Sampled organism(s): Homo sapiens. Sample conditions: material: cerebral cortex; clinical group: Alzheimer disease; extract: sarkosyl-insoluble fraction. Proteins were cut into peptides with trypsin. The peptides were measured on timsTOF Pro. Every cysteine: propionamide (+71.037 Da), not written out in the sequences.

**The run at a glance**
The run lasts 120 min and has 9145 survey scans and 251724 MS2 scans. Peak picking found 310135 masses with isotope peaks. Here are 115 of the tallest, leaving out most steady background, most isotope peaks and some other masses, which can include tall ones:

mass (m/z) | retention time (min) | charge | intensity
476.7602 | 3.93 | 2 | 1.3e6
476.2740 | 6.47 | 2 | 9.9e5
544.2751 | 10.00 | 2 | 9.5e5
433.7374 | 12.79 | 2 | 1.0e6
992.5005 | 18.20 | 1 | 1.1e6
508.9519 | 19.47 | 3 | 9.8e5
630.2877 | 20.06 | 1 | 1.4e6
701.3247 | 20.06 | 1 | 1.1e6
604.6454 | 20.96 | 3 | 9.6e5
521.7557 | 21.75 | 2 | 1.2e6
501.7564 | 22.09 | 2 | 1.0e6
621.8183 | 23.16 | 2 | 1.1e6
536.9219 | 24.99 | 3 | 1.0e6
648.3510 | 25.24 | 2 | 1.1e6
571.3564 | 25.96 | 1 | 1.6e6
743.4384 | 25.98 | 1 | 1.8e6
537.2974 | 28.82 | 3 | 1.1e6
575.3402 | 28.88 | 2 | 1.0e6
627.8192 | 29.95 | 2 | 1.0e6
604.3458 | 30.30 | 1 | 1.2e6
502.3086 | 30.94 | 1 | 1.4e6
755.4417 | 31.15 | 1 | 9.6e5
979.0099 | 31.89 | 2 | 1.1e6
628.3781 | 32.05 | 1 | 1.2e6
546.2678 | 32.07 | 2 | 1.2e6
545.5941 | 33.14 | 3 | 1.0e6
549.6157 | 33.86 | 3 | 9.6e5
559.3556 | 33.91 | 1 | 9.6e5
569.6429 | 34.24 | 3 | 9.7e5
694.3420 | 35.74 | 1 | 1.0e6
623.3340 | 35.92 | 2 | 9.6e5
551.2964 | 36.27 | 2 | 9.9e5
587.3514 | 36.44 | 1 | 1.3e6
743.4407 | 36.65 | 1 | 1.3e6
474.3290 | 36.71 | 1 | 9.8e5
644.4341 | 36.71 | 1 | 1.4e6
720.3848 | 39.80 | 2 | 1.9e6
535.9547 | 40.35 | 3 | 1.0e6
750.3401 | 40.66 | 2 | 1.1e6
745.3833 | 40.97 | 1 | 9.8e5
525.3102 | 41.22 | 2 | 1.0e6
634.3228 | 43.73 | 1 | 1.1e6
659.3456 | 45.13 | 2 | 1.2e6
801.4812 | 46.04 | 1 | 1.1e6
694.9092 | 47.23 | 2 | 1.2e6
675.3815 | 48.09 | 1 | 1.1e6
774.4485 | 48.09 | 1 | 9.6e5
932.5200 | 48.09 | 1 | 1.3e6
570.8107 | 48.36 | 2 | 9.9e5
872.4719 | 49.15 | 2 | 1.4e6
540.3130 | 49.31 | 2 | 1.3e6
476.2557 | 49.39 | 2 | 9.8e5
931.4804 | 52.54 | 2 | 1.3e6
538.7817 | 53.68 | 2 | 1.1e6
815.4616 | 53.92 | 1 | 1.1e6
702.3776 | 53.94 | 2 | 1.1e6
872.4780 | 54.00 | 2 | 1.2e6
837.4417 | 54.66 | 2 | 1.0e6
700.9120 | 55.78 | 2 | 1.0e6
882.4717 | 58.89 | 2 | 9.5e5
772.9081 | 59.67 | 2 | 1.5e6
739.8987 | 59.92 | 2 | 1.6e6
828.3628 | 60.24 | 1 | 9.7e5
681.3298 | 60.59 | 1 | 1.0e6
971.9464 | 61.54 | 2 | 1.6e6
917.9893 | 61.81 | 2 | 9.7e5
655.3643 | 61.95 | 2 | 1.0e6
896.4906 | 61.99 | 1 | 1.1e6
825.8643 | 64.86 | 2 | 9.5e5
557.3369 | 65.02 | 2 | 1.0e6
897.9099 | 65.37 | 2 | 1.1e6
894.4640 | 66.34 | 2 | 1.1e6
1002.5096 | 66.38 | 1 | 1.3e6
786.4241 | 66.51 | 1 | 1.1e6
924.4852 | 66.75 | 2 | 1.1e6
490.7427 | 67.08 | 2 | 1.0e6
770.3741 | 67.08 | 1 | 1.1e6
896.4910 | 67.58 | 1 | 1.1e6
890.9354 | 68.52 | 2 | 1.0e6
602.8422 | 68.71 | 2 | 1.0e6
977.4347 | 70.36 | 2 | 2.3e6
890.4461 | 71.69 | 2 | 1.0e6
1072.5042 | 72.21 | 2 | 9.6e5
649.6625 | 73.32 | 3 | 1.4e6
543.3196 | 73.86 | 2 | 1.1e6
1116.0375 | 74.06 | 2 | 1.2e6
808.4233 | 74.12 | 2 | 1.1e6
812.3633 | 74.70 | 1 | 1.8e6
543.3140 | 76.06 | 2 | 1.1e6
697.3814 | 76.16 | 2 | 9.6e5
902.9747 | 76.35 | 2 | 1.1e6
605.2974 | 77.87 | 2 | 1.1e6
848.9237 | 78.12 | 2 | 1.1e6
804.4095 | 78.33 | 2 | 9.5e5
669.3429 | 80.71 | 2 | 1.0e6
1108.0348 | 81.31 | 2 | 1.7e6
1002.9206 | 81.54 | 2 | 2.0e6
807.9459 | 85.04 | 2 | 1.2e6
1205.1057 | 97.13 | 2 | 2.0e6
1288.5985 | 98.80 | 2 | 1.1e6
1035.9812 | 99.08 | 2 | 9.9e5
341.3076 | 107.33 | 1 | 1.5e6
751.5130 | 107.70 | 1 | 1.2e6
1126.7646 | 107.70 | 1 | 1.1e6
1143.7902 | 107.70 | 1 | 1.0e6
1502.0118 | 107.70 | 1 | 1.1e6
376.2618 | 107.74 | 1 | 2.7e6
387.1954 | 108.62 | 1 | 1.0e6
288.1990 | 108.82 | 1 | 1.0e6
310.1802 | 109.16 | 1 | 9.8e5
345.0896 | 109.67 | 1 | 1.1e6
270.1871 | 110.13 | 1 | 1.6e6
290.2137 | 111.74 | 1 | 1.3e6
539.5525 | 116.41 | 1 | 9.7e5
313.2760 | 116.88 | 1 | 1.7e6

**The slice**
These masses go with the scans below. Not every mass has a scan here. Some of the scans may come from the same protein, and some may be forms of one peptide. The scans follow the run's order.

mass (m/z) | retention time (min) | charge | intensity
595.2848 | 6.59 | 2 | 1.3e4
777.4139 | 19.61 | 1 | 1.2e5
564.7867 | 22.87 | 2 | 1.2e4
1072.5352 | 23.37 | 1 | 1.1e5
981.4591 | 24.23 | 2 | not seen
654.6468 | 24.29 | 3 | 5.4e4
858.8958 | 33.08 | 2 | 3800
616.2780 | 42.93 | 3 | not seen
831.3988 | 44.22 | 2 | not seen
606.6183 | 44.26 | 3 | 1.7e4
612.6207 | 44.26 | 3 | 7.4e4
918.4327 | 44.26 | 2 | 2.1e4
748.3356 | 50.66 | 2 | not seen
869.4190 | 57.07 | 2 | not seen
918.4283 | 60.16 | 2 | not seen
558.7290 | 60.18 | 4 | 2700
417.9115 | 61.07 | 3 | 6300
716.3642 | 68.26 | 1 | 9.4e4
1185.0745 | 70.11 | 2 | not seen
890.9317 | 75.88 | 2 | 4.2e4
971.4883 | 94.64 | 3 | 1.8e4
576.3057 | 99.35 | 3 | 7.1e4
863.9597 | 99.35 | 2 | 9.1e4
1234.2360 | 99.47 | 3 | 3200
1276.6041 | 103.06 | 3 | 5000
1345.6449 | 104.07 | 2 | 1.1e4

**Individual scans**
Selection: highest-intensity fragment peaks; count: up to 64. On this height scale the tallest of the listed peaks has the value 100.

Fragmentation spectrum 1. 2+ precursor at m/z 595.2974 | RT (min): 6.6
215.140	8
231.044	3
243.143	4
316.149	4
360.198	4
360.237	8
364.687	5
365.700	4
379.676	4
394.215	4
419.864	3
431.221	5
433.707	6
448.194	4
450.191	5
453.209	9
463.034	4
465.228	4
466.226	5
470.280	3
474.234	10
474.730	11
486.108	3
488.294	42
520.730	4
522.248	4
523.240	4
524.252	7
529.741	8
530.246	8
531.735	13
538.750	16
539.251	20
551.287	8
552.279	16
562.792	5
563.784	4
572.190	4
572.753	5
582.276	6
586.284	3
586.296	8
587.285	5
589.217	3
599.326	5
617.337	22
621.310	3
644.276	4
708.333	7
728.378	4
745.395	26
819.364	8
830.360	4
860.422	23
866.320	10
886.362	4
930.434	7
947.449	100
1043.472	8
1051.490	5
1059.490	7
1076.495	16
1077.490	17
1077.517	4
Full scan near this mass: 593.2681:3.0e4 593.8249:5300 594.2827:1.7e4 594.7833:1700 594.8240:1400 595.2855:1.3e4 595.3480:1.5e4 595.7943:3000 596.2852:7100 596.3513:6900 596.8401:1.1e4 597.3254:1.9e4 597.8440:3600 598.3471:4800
Interpretation: IESDQEQGRK, almost certain, 99%
Peak assignments:
| m/z | ion |
|---|---|
| 215.140 | a2 |
| 360.237 | y3 |
| 364.687 | y6-NH3++ |
| 465.228 | y8-H2O++ |
| 470.280 | y4-H2O |
| 474.234 | y8++ |
| 488.294 | y4 |
| 522.248 | b9++ |
| 529.741 | y9-H2O++ |
| 530.246 | y9-NH3++ |
| 538.750 | y9++ |
| 539.251 | y9++ M+1 |
| 586.284 | parent-H2O++ |
| 599.326 | y5-H2O |
| 617.337 | y5 |
| 728.378 | y6-NH3 |
| 745.395 | y6 |
| 830.360 | b7 |
| 860.422 | y7 |
| 930.434 | y8-NH3 |
| 947.449 | y8 |
| 1043.472 | b9 |
| 1059.490 | y9-NH3 |
| 1076.495 | y9 |
| 1077.490 | y9 M+1 |

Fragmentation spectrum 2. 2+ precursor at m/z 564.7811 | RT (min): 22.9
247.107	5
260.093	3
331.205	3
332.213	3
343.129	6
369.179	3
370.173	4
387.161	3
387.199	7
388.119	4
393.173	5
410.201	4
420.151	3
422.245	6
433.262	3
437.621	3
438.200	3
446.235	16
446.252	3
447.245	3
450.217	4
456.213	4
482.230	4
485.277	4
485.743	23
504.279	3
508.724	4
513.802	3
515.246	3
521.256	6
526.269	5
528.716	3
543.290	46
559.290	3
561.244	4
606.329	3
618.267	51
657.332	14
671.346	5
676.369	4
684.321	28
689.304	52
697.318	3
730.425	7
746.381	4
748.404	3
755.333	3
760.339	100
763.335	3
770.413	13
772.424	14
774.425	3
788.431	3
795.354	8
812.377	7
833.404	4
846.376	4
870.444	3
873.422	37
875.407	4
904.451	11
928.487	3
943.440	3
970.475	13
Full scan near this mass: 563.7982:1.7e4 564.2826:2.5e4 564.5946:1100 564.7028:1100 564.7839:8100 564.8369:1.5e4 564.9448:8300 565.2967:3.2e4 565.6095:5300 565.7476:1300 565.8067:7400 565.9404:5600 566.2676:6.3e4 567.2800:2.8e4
Interpretation: SAPLAAGCPDR, almost certain, 99%
Peak assignments:
| m/z | ion |
|---|---|
| 370.173 | y3-NH3 |
| 387.199 | y3 |
| 485.743 | y9++ |
| 521.256 | y10++ |
| 561.244 | y4 |
| 618.267 | y5 |
| 689.304 | y6 |
| 760.339 | y7 |
| 873.422 | y8 |
| 970.475 | y9 |

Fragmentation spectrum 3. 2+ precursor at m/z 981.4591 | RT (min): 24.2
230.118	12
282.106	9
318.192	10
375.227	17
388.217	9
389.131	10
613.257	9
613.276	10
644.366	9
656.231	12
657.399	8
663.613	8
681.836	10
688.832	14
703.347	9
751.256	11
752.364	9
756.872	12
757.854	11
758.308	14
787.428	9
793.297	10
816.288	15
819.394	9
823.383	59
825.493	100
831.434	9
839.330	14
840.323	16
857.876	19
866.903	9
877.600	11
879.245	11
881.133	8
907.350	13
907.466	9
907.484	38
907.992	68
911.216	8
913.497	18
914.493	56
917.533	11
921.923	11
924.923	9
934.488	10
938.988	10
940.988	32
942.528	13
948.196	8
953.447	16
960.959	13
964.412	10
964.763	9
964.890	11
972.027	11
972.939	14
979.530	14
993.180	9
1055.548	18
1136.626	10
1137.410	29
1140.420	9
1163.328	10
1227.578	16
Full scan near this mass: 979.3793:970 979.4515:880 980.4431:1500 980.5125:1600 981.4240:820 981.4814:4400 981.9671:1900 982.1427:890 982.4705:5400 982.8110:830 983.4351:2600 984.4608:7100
Interpretation: TQSPCFGDDDPAKKEPR, highly likely, 90%
Peak assignments:
| m/z | ion |
|---|---|
| 657.399 | y5 |
| 823.383 | y14++ |
| 825.493 | y7 |
| 866.903 | y15++ |
| 907.350 | b8 |
| 921.923 | y16-H2O++ |
| 972.939 | parent-NH3++ |
| 1055.548 | y9 |
| 1137.410 | b10 |
| 1227.578 | y11 |

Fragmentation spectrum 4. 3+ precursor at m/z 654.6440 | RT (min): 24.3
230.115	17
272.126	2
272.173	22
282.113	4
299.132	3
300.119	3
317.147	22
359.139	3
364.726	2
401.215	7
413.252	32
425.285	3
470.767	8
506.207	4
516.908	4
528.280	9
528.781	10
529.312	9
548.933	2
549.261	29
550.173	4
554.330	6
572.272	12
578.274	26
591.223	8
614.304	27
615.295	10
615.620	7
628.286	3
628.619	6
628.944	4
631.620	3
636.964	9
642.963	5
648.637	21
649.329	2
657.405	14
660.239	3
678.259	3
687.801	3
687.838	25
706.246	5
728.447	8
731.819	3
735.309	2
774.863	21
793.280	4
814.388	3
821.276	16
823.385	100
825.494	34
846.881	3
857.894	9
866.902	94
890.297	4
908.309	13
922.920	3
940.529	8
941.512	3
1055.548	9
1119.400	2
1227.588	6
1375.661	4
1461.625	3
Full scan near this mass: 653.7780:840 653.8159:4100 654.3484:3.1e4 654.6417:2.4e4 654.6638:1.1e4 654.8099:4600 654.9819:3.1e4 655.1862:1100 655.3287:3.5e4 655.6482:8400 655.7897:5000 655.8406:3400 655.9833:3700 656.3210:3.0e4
Same neutral mass as scan 3, at another charge and at about the same time. Shared peaks include scan 3's y5, y7, y9, y11, y14++ and y15++.
Interpretation: TQSPCFGDDDPAKKEPR, almost certain, 99%
Peak assignments:
| m/z | ion |
|---|---|
| 230.115 | b2 |
| 272.173 | y2 |
| 299.132 | b3-H2O |
| 300.119 | b3-NH3 |
| 317.147 | b3 |
| 359.139 | internal-SPC |
| 364.726 | y6++ |
| 401.215 | y3 |
| 413.252 | y7++ |
| 470.767 | y8++ |
| 506.207 | internal-SPCF |
| 528.280 | y9++ |
| 528.781 | y9++ M+1 |
| 529.312 | y4 |
| 549.261 | y14+++ |
| 554.330 | internal-PAKKE |
| 578.274 | y15+++ |
| 591.223 | internal-PCFGD |
| 614.304 | y11++ |
| 648.637 | parent-H2O+++ |
| 657.405 | y5 |
| 687.838 | y12++ |
| 728.447 | y6 |
| 735.309 | b6 |
| 774.863 | y13++ |
| 814.388 | y14-H2O++ |
| 823.385 | y14++ |
| 825.494 | y7 |
| 857.894 | y15-H2O++ |
| 866.902 | y15++ |
| 940.529 | y8 |
| 1055.548 | y9 |
| 1119.400 | b10-H2O |
| 1227.588 | y11 |

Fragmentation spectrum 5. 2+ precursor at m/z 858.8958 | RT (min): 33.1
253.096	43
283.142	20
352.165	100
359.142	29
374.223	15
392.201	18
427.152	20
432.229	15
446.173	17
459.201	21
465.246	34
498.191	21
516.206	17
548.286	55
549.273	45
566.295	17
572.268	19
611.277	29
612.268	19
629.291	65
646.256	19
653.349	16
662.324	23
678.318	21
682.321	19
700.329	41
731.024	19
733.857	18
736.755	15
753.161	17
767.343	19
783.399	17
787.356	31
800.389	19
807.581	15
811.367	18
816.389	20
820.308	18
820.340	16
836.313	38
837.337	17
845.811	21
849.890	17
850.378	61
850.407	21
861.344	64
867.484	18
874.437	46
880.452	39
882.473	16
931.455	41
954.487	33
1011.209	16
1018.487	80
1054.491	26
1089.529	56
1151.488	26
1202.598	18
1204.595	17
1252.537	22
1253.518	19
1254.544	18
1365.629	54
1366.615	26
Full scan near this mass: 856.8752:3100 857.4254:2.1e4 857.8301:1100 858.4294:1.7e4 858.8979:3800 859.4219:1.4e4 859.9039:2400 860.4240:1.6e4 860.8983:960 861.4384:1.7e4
Interpretation: DHVITNMNNNYEPR, highly likely, 85%
Peak assignments:
| m/z | ion |
|---|---|
| 253.096 | b2 |
| 352.165 | b3 |
| 465.246 | b4 |
| 548.286 | b5-H2O |
| 566.295 | b5 |
| 662.324 | b6-H2O |
| 678.318 | y5 |
| 811.367 | b7 |
| 849.890 | parent-H2O++ |
| 850.378 | parent-NH3++ |
| 1151.488 | y9 |
| 1252.537 | y10 |
| 1365.629 | y11 |

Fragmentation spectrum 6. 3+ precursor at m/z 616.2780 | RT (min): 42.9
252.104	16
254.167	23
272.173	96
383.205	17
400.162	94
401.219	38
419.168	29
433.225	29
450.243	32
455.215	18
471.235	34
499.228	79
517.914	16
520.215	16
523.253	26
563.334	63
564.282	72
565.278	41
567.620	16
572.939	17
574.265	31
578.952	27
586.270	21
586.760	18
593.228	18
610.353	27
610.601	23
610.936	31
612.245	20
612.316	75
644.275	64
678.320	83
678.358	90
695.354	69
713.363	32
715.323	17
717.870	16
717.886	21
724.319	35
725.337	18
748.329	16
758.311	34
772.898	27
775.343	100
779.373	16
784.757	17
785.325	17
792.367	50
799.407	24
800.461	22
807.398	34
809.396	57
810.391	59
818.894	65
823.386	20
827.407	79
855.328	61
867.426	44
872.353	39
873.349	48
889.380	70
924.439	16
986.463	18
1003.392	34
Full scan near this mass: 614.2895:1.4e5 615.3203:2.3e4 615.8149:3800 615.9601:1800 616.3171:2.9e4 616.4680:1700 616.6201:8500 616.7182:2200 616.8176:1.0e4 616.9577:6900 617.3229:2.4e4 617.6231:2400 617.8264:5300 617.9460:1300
Interpretation: FDHVITNMNN(-nh3)NYEPR, about even, 45%; alternatively FDHVITNMN(-nh3)NNYEPR, less likely, 30%
Too few site-determining ions to place the modification firmly.
Peak assignments, assuming the first:
| m/z | ion |
|---|---|
| 272.173 | y2 |
| 383.205 | y3-H2O |
| 400.162 | b3 |
| 401.219 | y3 |
| 471.235 | a4 |
| 499.228 | b4 |
| 564.282 | y4 |
| 610.601 | parent-NH3+++ |
| 610.936 | parent-NH3+++ M+1 |
| 612.316 | b5 |
| 678.320 | y5 |
| 695.354 | b6-H2O |
| 713.363 | b6 |
| 715.323 | y12-H2O++ |
| 758.311 | y6-NH3 |
| 775.343 | y6 |
| 799.407 | a7 |
| 809.396 | b7-H2O |
| 810.391 | b7-NH3 |
| 827.407 | b7 |
| 872.353 | y7-NH3 |
| 889.380 | y7 |
| 1003.392 | y8-NH3 |

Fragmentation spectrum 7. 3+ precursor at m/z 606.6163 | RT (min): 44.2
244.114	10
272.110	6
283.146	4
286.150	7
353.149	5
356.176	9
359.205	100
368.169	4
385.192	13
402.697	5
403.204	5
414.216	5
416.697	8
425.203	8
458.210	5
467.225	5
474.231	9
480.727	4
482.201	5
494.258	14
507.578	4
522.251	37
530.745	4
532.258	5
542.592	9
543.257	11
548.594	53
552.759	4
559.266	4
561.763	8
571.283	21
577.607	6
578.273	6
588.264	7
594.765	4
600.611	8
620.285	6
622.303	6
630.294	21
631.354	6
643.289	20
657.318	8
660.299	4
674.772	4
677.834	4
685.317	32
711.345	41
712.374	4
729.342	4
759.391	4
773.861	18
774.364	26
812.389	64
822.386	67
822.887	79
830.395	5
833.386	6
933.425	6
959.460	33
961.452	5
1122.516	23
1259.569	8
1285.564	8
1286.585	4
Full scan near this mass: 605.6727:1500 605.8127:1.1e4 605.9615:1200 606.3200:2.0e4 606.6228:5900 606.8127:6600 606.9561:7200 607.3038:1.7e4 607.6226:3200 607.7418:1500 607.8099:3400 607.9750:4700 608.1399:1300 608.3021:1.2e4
Interpretation: unidentified

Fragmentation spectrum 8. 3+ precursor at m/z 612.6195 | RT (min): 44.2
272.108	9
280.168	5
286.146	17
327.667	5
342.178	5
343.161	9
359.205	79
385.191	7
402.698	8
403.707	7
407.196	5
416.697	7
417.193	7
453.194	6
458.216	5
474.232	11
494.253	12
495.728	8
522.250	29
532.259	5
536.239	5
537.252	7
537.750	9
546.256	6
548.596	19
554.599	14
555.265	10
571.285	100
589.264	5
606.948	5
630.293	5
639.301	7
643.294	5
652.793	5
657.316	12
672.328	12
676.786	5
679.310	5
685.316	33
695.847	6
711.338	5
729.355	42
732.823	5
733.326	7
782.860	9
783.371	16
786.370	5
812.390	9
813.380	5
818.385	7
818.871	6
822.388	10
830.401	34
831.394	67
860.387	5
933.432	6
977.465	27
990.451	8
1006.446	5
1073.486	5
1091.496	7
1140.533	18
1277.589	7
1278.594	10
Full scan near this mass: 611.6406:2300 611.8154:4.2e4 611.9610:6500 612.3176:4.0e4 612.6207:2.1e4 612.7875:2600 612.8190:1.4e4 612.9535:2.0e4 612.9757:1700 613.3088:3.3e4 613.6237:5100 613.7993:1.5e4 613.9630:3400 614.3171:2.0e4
Interpretation: SSPCIHYFTGTPDPSR, almost certain, 99%
Peak assignments:
| m/z | ion |
|---|---|
| 272.108 | internal-PC |
| 286.146 | y5++ |
| 327.667 | y6-H2O++ |
| 342.178 | y3-NH3 |
| 359.205 | y3 |
| 385.191 | internal-PCI |
| 407.196 | y8-NH3++ |
| 474.232 | y4 |
| 522.250 | y13+++ |
| 554.599 | y14+++ |
| 571.285 | y5 |
| 606.948 | parent-NH3+++ |
| 630.293 | y11-H2O++ |
| 639.301 | y11++ |
| 672.328 | y6 |
| 685.316 | internal-PCIHY |
| 695.847 | y12++ |
| 711.338 | y7-H2O |
| 729.355 | y7 |
| 782.860 | y13++ |
| 812.390 | y8-H2O |
| 813.380 | y8-NH3 |
| 822.388 | y14-H2O++ |
| 830.401 | y8 |
| 831.394 | y14++ |
| 977.465 | y9 |
| 1006.446 | b8 |
| 1140.533 | y10 |
| 1277.589 | y11 |
| 1278.594 | y11 M+1 |

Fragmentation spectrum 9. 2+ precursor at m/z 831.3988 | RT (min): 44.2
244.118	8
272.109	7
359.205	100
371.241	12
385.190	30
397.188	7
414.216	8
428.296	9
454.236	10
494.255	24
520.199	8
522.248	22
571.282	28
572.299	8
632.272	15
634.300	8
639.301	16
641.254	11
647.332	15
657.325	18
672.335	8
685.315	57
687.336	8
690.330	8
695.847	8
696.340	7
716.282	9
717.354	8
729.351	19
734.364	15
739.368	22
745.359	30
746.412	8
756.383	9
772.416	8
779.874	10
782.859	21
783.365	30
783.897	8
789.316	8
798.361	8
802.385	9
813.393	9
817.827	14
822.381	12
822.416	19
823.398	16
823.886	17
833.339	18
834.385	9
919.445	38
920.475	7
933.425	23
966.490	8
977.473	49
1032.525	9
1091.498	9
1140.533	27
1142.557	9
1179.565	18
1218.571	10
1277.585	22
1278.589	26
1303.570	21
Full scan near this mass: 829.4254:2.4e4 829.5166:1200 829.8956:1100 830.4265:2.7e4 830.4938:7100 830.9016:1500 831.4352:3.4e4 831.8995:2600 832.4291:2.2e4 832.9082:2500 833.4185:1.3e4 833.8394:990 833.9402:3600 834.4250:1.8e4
Compared with scan 8, the neutral mass is about 174.05 Da lighter. Recurring here: that scan's y6, y7, y9, y10, y11, y11++, y12++ and y13++.
Interpretation: PCIHYFTGTPDPSR, almost certain, 99%
Peak assignments:
| m/z | ion |
|---|---|
| 272.109 | b2 |
| 359.205 | y3 |
| 385.190 | b3 |
| 414.216 | internal-IHY |
| 494.255 | a4 |
| 522.248 | b4 |
| 571.282 | y5 |
| 639.301 | y11++ |
| 672.335 | y6 |
| 685.315 | b5 |
| 687.336 | y12-NH3++ |
| 695.847 | y12++ |
| 729.351 | y7 |
| 782.859 | y13++ |
| 783.365 | y13++ M+1 |
| 822.381 | parent-H2O++ |
| 933.425 | b7 |
| 977.473 | y9 |
| 1091.498 | b9 |
| 1140.533 | y10 |
| 1277.585 | y11 |
| 1278.589 | y11 M+1 |
| 1303.570 | b11 |

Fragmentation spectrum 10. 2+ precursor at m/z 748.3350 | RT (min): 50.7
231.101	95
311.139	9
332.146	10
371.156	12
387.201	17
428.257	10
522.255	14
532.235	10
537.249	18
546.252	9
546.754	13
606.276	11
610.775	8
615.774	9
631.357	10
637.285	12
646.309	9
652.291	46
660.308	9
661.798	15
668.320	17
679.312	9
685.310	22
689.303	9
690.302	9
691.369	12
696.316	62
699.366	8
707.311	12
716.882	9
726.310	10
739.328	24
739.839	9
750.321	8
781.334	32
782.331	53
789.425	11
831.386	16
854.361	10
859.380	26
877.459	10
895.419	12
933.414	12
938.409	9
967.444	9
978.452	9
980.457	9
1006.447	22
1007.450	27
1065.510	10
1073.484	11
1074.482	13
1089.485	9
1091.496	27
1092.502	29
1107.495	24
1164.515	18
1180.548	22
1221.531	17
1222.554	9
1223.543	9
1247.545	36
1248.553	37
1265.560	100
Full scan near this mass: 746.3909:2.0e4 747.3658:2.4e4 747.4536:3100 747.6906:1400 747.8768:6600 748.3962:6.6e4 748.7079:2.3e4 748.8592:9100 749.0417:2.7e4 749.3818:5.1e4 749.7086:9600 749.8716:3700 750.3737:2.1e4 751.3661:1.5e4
Against scan 8, this peptide measures about 340.18 Da lighter. Shared peaks include that scan's b8. Shifted by that mass: that scan's y5 to 231.101 (y2 here), y6 to 332.146 (y3 here), y9 to 637.285 (y6 here).
Interpretation: SSPCIHYFTGTPD, almost certain, 99%
Peak assignments:
| m/z | ion |
|---|---|
| 231.101 | y2 |
| 311.139 | internal-YF |
| 332.146 | y3 |
| 371.156 | y4-H2O |
| 637.285 | y6 |
| 652.291 | y11-H2O++ |
| 668.320 | a6 |
| 685.310 | internal-PCIHY |
| 696.316 | b6 |
| 739.328 | parent-H2O++ |
| 782.331 | y7-H2O |
| 831.386 | a7 |
| 859.380 | b7 |
| 978.452 | a8 |
| 1006.447 | b8 |
| 1007.450 | b8 M+1 |
| 1089.485 | b9-H2O |
| 1107.495 | b9 |
| 1164.515 | b10 |
| 1247.545 | b11-H2O |
| 1248.553 | b11-H2O M+1 |
| 1265.560 | b11 |

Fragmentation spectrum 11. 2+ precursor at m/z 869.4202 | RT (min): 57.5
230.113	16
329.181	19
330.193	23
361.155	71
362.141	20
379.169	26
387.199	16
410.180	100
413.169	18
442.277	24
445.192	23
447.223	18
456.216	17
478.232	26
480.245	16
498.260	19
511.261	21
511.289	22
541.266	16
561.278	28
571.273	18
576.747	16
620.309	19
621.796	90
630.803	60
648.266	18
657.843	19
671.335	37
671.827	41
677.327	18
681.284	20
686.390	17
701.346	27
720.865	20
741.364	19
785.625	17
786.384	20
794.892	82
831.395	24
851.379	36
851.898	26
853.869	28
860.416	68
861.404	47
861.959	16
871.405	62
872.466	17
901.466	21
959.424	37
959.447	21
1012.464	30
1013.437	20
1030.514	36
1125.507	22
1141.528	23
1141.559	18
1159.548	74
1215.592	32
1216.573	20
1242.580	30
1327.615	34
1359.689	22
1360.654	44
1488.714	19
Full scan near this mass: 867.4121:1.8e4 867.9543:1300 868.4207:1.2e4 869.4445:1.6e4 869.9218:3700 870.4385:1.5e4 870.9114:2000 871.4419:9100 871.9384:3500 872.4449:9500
Interpretation: DSLEKQEESITVQTM, almost certain, 99%
Peak assignments:
| m/z | ion |
|---|---|
| 230.113 | internal-QT |
| 329.181 | internal-TVQ |
| 361.155 | y3-H2O |
| 362.141 | y3-NH3 |
| 379.169 | y3 |
| 445.192 | b4 |
| 478.232 | y4 |
| 561.278 | y5-H2O |
| 571.273 | b10-H2O++ |
| 621.796 | b11-H2O++ |
| 630.803 | b11++ |
| 671.335 | b12-H2O++ |
| 671.827 | b12-NH3++ |
| 701.346 | b6 |
| 786.384 | b14-NH3++ |
| 794.892 | b14++ |
| 860.416 | parent-H2O++ |
| 959.424 | b8 |
| 1141.528 | b10-H2O |
| 1159.548 | b10 |
| 1242.580 | b11-H2O |
| 1359.689 | b12 |

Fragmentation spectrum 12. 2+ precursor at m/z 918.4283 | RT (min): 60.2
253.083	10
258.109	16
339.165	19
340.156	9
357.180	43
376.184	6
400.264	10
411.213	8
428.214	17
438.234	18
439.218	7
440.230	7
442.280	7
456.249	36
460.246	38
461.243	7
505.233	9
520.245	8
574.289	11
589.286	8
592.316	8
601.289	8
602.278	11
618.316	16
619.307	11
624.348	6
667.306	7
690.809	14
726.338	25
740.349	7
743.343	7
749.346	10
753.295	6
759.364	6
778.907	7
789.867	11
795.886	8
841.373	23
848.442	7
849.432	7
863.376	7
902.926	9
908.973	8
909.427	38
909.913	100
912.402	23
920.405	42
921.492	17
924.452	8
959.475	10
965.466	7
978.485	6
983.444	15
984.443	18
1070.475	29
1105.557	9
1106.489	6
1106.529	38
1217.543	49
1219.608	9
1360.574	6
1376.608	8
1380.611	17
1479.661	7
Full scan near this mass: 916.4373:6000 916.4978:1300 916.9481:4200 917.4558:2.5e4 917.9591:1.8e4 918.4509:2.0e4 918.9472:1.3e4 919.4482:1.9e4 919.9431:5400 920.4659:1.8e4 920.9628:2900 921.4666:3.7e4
Interpretation: QEVVYFSAADHEPESK, almost certain, 99%
Peak assignments:
| m/z | ion |
|---|---|
| 258.109 | b2 |
| 339.165 | b3-H2O |
| 340.156 | b3-NH3 |
| 357.180 | b3 |
| 438.234 | b4-H2O |
| 439.218 | b4-NH3 |
| 456.249 | b4 |
| 460.246 | y4 |
| 589.286 | y5 |
| 601.289 | b5-H2O |
| 602.278 | b5-NH3 |
| 619.307 | b5 |
| 690.809 | y12++ |
| 726.338 | y6 |
| 740.349 | y13++ |
| 749.346 | b6-NH3 |
| 789.867 | y14++ |
| 841.373 | y7 |
| 909.427 | parent-H2O++ |
| 909.913 | parent-NH3++ |
| 912.402 | y8 |
| 924.452 | b8 |
| 983.444 | y9 |
| 984.443 | y9 M+1 |
| 1070.475 | y10 |
| 1217.543 | y11 |
| 1376.608 | b12 |
| 1380.611 | y12 |
| 1479.661 | y13 |

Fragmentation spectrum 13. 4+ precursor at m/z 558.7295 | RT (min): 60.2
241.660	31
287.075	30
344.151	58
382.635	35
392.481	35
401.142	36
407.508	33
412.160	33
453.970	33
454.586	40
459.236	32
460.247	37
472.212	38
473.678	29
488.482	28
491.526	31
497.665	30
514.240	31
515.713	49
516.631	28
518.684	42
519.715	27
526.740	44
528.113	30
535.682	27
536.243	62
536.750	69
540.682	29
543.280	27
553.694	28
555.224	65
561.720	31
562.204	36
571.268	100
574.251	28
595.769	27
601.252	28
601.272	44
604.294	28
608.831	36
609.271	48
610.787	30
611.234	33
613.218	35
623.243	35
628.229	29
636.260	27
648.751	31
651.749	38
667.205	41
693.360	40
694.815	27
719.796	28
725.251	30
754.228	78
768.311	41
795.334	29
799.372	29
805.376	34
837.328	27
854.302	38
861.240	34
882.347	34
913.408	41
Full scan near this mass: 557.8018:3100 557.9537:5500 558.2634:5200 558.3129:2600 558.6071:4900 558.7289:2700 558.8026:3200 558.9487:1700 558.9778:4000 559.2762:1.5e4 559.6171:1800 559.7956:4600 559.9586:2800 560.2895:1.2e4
Interpretation: unidentified

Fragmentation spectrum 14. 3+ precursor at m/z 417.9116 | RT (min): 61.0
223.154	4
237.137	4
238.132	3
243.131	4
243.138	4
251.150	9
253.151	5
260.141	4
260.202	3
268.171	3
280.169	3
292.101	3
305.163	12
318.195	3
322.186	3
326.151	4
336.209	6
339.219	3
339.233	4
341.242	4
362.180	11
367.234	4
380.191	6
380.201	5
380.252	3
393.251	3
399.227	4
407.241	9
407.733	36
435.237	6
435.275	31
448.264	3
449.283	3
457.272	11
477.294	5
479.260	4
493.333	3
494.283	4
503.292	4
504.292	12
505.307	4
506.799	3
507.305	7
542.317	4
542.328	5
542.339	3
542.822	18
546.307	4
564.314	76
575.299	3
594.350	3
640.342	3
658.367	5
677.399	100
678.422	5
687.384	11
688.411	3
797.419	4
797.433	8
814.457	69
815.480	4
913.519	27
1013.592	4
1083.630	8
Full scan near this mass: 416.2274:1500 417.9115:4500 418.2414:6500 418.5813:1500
Interpretation: APAVVHIELFR, almost certain, 99%
Peak assignments:
| m/z | ion |
|---|---|
| 223.154 | internal-HI-CO |
| 251.150 | internal-HI |
| 305.163 | y2-NH3 |
| 322.186 | y2 |
| 362.180 | internal-HIE-H2O |
| 367.234 | internal-PAVV |
| 380.191 | internal-HIE |
| 407.241 | internal-AVVH |
| 407.733 | y6++ |
| 435.275 | y3 |
| 448.264 | y7-H2O++ |
| 457.272 | y7++ |
| 479.260 | internal-VHIE |
| 504.292 | internal-PAVVH |
| 506.799 | y8++ |
| 542.317 | y9++ |
| 546.307 | y4-H2O |
| 564.314 | y4 |
| 677.399 | y5 |
| 688.411 | b7 |
| 797.433 | y6-NH3 |
| 814.457 | y6 |
| 913.519 | y7 |
| 1083.630 | y9 |

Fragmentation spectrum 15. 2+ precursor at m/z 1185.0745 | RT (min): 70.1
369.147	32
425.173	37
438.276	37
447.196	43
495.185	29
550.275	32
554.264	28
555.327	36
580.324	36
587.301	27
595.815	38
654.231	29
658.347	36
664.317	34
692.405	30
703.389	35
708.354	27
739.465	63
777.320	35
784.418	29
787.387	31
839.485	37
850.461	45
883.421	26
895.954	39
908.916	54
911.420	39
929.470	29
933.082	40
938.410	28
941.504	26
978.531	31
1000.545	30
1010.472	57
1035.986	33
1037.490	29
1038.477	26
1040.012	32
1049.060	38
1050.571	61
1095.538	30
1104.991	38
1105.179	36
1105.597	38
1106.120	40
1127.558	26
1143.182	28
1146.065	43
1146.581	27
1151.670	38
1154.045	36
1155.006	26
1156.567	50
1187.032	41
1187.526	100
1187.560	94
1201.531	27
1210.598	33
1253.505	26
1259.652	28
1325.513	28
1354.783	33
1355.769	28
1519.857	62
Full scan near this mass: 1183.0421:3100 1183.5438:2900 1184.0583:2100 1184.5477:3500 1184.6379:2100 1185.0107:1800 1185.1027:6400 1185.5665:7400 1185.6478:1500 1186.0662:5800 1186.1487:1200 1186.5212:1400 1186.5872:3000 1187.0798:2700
Interpretation: DSLEKQEESITVQTM(ox)MNTLR, less likely, 35%; alternatively DSLEKQEESITVQTMM(ox)NTLR, less likely, 20%
Too few site-determining ions to place the modification firmly.
Peak assignments, assuming the first:
| m/z | ion |
|---|---|
| 1010.472 | y8 |
| 1127.558 | y19++ |
| 1210.598 | y10 |

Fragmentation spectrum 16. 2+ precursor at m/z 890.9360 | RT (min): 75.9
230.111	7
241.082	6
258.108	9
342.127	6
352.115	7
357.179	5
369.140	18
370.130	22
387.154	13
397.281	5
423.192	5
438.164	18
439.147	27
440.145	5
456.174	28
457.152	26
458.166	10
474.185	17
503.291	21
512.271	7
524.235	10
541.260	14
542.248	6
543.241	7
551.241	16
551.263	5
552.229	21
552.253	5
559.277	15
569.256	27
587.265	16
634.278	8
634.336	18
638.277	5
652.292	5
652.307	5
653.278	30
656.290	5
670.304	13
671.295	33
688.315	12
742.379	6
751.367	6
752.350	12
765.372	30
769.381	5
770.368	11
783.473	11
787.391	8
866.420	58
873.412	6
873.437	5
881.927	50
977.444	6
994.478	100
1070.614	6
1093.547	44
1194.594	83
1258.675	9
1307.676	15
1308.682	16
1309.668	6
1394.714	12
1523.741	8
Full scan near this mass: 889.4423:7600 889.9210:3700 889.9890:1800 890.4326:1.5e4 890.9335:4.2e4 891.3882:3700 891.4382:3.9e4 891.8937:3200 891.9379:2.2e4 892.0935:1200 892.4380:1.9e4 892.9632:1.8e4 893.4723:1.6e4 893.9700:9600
Interpretation: QEESITVQTMMNTLR, almost certain, 99%
Peak assignments:
| m/z | ion |
|---|---|
| 230.111 | a2 |
| 241.082 | b2-NH3 |
| 258.108 | b2 |
| 369.140 | b3-H2O |
| 387.154 | b3 |
| 456.174 | b4-H2O |
| 457.152 | b4-NH3 |
| 474.185 | b4 |
| 503.291 | y4 |
| 569.256 | b5-H2O |
| 587.265 | b5 |
| 634.336 | y5 |
| 670.304 | b6-H2O |
| 671.295 | b6-NH3 |
| 688.315 | b6 |
| 765.372 | y6 |
| 769.381 | b7-H2O |
| 787.391 | b7 |
| 866.420 | y7 |
| 881.927 | parent-H2O++ |
| 977.444 | y8-NH3 |
| 994.478 | y8 |
| 1093.547 | y9 |
| 1194.594 | y10 |
| 1307.676 | y11 |
| 1308.682 | y11 M+1 |
| 1394.714 | y12 |
| 1523.741 | y13 |

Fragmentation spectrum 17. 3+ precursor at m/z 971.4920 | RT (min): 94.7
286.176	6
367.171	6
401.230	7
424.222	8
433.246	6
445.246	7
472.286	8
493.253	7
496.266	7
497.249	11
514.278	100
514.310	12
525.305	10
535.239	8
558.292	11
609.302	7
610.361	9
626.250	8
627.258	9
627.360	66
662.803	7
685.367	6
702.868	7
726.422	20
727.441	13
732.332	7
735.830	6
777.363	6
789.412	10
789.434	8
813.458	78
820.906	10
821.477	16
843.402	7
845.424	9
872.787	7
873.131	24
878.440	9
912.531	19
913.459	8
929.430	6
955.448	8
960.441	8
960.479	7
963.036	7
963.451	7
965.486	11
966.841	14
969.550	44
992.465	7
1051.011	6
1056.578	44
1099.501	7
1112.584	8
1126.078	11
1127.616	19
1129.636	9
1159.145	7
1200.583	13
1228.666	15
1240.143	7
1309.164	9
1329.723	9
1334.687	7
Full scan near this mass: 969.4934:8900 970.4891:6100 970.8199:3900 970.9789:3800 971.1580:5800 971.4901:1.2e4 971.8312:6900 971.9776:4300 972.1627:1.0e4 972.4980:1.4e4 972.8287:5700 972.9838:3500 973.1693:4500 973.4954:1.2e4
Interpretation: DKASGVCIDSEFFLTTASGVSVLPQNR, almost certain, 99%
Peak assignments:
| m/z | ion |
|---|---|
| 286.176 | internal-VSV |
| 496.266 | y4-H2O |
| 497.249 | y4-NH3 |
| 514.278 | y4 |
| 558.292 | b6 |
| 627.360 | y5 |
| 726.422 | y6 |
| 732.332 | b7 |
| 735.830 | b13++ |
| 813.458 | y7 |
| 845.424 | b8 |
| 912.531 | y8 |
| 960.441 | b9 |
| 963.451 | b18-H2O++ |
| 965.486 | parent-H2O+++ |
| 969.550 | y9 |
| 992.465 | b19-NH3++ |
| 1056.578 | y10 |
| 1127.616 | y11 |
| 1228.666 | y12 |
| 1329.723 | y13 |

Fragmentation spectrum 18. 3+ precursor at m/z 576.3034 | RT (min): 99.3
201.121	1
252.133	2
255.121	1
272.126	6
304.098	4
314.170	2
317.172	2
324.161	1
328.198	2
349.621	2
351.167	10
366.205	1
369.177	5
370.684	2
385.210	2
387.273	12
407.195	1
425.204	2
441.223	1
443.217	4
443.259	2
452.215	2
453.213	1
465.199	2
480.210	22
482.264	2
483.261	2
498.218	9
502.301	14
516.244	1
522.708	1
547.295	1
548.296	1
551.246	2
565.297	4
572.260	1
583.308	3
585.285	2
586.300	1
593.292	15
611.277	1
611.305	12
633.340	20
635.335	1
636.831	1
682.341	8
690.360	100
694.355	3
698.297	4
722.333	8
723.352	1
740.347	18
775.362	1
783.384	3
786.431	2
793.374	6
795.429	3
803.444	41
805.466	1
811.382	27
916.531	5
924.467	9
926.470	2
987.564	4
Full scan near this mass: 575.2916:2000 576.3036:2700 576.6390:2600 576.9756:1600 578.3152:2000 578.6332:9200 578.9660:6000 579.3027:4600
Interpretation: EPAAEIEALLGMDLVR, almost certain, 99%
Peak assignments:
| m/z | ion |
|---|---|
| 272.126 | internal-AAE |
| 304.098 | internal-GMD |
| 314.170 | internal-AEI |
| 317.172 | y5++ |
| 351.167 | b4-H2O |
| 369.177 | b4 |
| 385.210 | internal-AAEI |
| 387.273 | y3 |
| 443.217 | internal-AEIE |
| 480.210 | b5-H2O |
| 482.264 | internal-PAAEI |
| 498.218 | b5 |
| 502.301 | y4 |
| 583.308 | a6 |
| 593.292 | b6-H2O |
| 611.305 | b6 |
| 633.340 | y5 |
| 690.360 | y6 |
| 722.333 | b7-H2O |
| 740.347 | b7 |
| 783.384 | a8 |
| 793.374 | b8-H2O |
| 803.444 | y7 |
| 811.382 | b8 |
| 916.531 | y8 |
| 924.467 | b9 |
| 987.564 | y9 |

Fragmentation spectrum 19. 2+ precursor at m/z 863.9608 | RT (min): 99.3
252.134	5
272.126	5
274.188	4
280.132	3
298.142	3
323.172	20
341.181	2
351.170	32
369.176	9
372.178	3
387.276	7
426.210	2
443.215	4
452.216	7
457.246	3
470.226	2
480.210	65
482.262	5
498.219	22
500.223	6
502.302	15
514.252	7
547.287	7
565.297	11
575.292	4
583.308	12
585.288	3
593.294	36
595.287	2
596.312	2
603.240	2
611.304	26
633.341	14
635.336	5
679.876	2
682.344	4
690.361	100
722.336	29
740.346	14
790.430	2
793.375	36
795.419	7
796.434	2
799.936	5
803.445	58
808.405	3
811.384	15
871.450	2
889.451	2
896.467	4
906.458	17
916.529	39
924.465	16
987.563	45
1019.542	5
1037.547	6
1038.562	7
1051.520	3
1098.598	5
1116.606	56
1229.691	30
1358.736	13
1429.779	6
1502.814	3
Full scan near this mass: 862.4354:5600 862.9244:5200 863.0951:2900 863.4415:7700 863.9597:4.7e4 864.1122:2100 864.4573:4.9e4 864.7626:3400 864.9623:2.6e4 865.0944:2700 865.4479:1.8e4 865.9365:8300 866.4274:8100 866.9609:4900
Same neutral mass as scan 18, at another charge and at about the same time. The peaks in common include that scan's b9, y3, y4, y5, y6, y7, y8 and y9.
Interpretation: EPAAEIEALLGMDLVR, almost certain, 99%
Peak assignments:
| m/z | ion |
|---|---|
| 272.126 | internal-AAE |
| 274.188 | y2 |
| 280.132 | b3-H2O |
| 298.142 | b3 |
| 341.181 | a4 |
| 351.170 | b4-H2O |
| 369.176 | b4 |
| 372.178 | internal-EIE |
| 387.276 | y3 |
| 443.215 | internal-AEIE |
| 470.226 | a5 |
| 480.210 | b5-H2O |
| 482.262 | internal-PAAEI |
| 498.219 | b5 |
| 502.302 | y4 |
| 583.308 | a6 |
| 593.294 | b6-H2O |
| 611.304 | b6 |
| 633.341 | y5 |
| 679.876 | y12++ |
| 690.361 | y6 |
| 722.336 | b7-H2O |
| 740.346 | b7 |
| 790.430 | y15-H2O++ |
| 793.375 | b8-H2O |
| 803.445 | y7 |
| 811.384 | b8 |
| 896.467 | a9 |
| 906.458 | b9-H2O |
| 916.529 | y8 |
| 924.465 | b9 |
| 987.563 | y9 |
| 1019.542 | b10-H2O |
| 1037.547 | b10 |
| 1098.598 | y10-H2O |
| 1116.606 | y10 |
| 1229.691 | y11 |
| 1358.736 | y12 |
| 1429.779 | y13 |

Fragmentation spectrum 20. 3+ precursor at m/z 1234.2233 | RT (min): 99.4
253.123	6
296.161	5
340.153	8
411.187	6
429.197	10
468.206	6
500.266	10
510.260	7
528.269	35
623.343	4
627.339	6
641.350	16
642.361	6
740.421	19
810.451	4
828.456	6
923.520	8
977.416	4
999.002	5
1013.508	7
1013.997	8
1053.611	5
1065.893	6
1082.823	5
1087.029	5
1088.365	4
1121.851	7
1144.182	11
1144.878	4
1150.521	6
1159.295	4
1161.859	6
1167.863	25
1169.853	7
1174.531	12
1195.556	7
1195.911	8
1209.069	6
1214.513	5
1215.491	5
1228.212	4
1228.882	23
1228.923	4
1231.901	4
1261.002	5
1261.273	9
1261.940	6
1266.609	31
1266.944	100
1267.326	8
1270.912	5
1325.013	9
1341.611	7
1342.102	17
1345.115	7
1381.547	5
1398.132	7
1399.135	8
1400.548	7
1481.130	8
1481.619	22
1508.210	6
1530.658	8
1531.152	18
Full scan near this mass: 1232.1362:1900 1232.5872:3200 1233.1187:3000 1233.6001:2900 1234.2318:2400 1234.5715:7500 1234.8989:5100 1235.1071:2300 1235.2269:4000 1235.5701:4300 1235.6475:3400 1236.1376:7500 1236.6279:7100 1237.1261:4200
Interpretation: EALDVIVSLLEEHGQGGNYFEDANSCHSFQSAY, highly likely, 90%
Peak assignments:
| m/z | ion |
|---|---|
| 253.123 | y2 |
| 296.161 | b3-H2O |
| 340.153 | y3 |
| 411.187 | b4-H2O |
| 429.197 | b4 |
| 468.206 | y4 |
| 510.260 | b5-H2O |
| 528.269 | b5 |
| 623.343 | b6-H2O |
| 641.350 | b6 |
| 740.421 | b7 |
| 1053.611 | b10 |
| 1214.513 | y10 |
| 1228.212 | parent-H2O+++ |
| 1400.548 | y12 |
| 1481.130 | y26++ |
| 1481.619 | y26++ M+1 |
| 1530.658 | y27++ |
| 1531.152 | y27++ M+1 |

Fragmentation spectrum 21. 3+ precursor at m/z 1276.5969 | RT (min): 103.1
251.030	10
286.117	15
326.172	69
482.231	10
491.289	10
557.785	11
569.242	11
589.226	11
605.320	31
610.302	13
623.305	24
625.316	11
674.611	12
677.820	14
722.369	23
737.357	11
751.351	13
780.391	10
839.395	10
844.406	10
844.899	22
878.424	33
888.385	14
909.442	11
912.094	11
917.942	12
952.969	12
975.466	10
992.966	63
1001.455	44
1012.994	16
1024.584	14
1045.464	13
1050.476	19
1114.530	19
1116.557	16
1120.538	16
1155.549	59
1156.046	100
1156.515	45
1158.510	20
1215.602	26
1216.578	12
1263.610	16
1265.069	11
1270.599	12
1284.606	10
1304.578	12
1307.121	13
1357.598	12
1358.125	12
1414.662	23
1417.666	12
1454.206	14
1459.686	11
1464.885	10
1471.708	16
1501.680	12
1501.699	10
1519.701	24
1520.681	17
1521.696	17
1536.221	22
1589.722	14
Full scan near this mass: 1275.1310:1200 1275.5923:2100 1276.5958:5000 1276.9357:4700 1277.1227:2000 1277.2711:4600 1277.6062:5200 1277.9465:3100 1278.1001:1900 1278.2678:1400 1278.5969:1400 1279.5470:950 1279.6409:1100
Interpretation: QGLEAMEEILTSSEPLDPAEVGDLFYDCVDTEIK, highly likely, 90%
Peak assignments:
| m/z | ion |
|---|---|
| 326.172 | internal-PLD |
| 482.231 | b5-NH3 |
| 605.320 | y5 |
| 623.305 | internal-PLDPAE |
| 844.406 | y14++ |
| 878.424 | y7 |
| 888.385 | b8 |
| 992.966 | y17++ |
| 1001.455 | b9 |
| 1050.476 | y18++ |
| 1114.530 | b10 |
| 1155.549 | y20++ |
| 1156.046 | y20++ M+1 |
| 1156.515 | y9 |
| 1215.602 | b11 |
| 1270.599 | parent-H2O+++ |
| 1284.606 | b12-H2O |
| 1307.121 | y23++ |
| 1357.598 | y24++ |
| 1501.680 | b14-NH3 |

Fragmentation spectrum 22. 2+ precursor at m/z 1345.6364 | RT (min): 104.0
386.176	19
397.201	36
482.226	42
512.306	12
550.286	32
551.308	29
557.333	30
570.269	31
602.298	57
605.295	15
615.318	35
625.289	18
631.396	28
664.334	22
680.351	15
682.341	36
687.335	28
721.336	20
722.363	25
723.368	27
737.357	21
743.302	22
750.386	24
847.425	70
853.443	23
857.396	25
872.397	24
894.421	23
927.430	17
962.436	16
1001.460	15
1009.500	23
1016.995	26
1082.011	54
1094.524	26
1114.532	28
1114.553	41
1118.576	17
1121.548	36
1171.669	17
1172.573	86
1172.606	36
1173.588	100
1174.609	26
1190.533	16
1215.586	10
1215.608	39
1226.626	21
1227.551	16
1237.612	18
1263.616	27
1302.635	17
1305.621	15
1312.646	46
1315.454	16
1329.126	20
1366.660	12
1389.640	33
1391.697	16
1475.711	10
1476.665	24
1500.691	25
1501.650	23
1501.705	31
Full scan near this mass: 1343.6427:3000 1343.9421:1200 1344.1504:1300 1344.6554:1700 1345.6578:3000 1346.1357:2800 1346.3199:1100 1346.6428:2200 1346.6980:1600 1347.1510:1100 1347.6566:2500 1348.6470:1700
Compared with scan 21, the neutral mass is about 1137.51 Da lighter. Shared peaks include scan 21's b9, b10 and b11.
Interpretation: QGLEAMEEILTSSEPLDPAEVGDLF, highly likely, 90%
Peak assignments:
| m/z | ion |
|---|---|
| 482.226 | b5-NH3 |
| 550.286 | y5 |
| 847.425 | y8 |
| 962.436 | y9 |
| 1001.460 | b9 |
| 1114.553 | b10 |
| 1172.573 | y11 |
| 1215.586 | b11 |
| 1302.635 | b12 |
| 1389.640 | b13 |
| 1475.711 | y14 |
| 1500.691 | b14-H2O |
| 1501.650 | b14-NH3 |
| 1501.705 | b14-H2O M+1 |

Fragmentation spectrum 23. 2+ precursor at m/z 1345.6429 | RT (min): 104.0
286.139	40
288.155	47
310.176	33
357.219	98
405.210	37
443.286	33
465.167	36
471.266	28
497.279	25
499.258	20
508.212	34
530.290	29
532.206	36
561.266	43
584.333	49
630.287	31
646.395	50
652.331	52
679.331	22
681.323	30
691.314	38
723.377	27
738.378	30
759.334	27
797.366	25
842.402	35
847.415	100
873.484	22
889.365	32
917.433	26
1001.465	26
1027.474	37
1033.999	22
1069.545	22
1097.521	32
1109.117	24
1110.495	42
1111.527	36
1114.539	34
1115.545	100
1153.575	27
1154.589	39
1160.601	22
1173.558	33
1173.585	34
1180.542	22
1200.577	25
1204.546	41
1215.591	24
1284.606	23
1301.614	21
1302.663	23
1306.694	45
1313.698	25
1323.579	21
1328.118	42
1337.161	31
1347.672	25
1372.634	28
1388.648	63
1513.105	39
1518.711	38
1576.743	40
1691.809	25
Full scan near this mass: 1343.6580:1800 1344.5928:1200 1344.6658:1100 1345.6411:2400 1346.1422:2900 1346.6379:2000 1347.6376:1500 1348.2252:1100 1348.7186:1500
Same precursor as scan 22 and at about the same time. The peaks in common include that scan's b9, b10, b11 and y8.
Interpretation: QGLEAMEEILTSSEPLDPAEVGDLF, highly likely, 90%
Peak assignments:
| m/z | ion |
|---|---|
| 286.139 | internal-EVG |
| 499.258 | b5 |
| 630.287 | b6 |
| 679.331 | y6 |
| 759.334 | b7 |
| 847.415 | y8 |
| 1001.465 | b9 |
| 1097.521 | b10-NH3 |
| 1114.539 | b10 |
| 1154.589 | y11-H2O |
| 1215.591 | b11 |
| 1284.606 | b12-H2O |
| 1301.614 | y12 |
| 1372.634 | b13-NH3 |
| 1388.648 | y13 |
| 1518.711 | b14 |
| 1576.743 | y15 |

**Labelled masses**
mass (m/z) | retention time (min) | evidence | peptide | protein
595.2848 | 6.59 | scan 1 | IESDQEQGRK | SCRN1
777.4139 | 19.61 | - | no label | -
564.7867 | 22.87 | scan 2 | SAPLAAGCPDR | HTRA1
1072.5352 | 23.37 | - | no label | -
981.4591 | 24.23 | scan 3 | TQSPCFGDDDPAKKEPR | SCRN1
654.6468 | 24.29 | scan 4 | TQSPCFGDDDPAKKEPR | SCRN1
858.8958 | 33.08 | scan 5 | DHVITNMNNNYEPR | C1QB
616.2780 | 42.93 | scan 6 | FDHVITNMNN(-nh3)NYEPR (only a guess) | C1QB, if the peptide is right
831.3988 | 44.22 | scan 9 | PCIHYFTGTPDPSR | SCRN1
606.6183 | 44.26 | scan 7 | no label | -
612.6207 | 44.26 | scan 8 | SSPCIHYFTGTPDPSR | SCRN1
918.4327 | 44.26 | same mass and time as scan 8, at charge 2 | SSPCIHYFTGTPDPSR | SCRN1
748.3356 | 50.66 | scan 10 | SSPCIHYFTGTPD | SCRN1
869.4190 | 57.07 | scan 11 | DSLEKQEESITVQTM | SCRN1
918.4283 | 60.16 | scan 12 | QEVVYFSAADHEPESK | SCRN1
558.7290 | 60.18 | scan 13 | no label | -
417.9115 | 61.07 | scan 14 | APAVVHIELFR | HTRA1
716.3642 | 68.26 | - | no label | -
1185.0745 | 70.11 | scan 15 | DSLEKQEESITVQTM(ox)MNTLR (only a guess) | SCRN1, if the peptide is right
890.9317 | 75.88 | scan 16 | QEESITVQTMMNTLR | SCRN1
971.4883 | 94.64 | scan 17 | DKASGVCIDSEFFLTTASGVSVLPQNR | SCRN1
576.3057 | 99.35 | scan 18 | EPAAEIEALLGMDLVR | SCRN1
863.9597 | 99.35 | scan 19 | EPAAEIEALLGMDLVR | SCRN1
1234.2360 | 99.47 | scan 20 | EALDVIVSLLEEHGQGGNYFEDANSCHSFQSAY | SCRN1
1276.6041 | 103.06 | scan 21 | QGLEAMEEILTSSEPLDPAEVGDLFYDCVDTEIK | SCRN1
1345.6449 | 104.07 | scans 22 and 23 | QGLEAMEEILTSSEPLDPAEVGDLF | SCRN1

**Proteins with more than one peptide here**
- Scans 1, 3, 4, 8, 9, 10, 11, 12, 16, 17, 18, 19, 20, 21, 22 and 23: 13 peptides of Secernin-1 (SCRN1, Q12765). These scans cover residues 36-51, 99-114, 125-157, 240-302, 320-336, 358-367 and 378-411 of its 414 residues. Scan 15 may belong here too.
- Scans 2 and 14: 2 peptides of Serine protease HTRA1 (HTRA1, Q92743). These scans cover residues 30-40 and 180-190 of its 480 residues.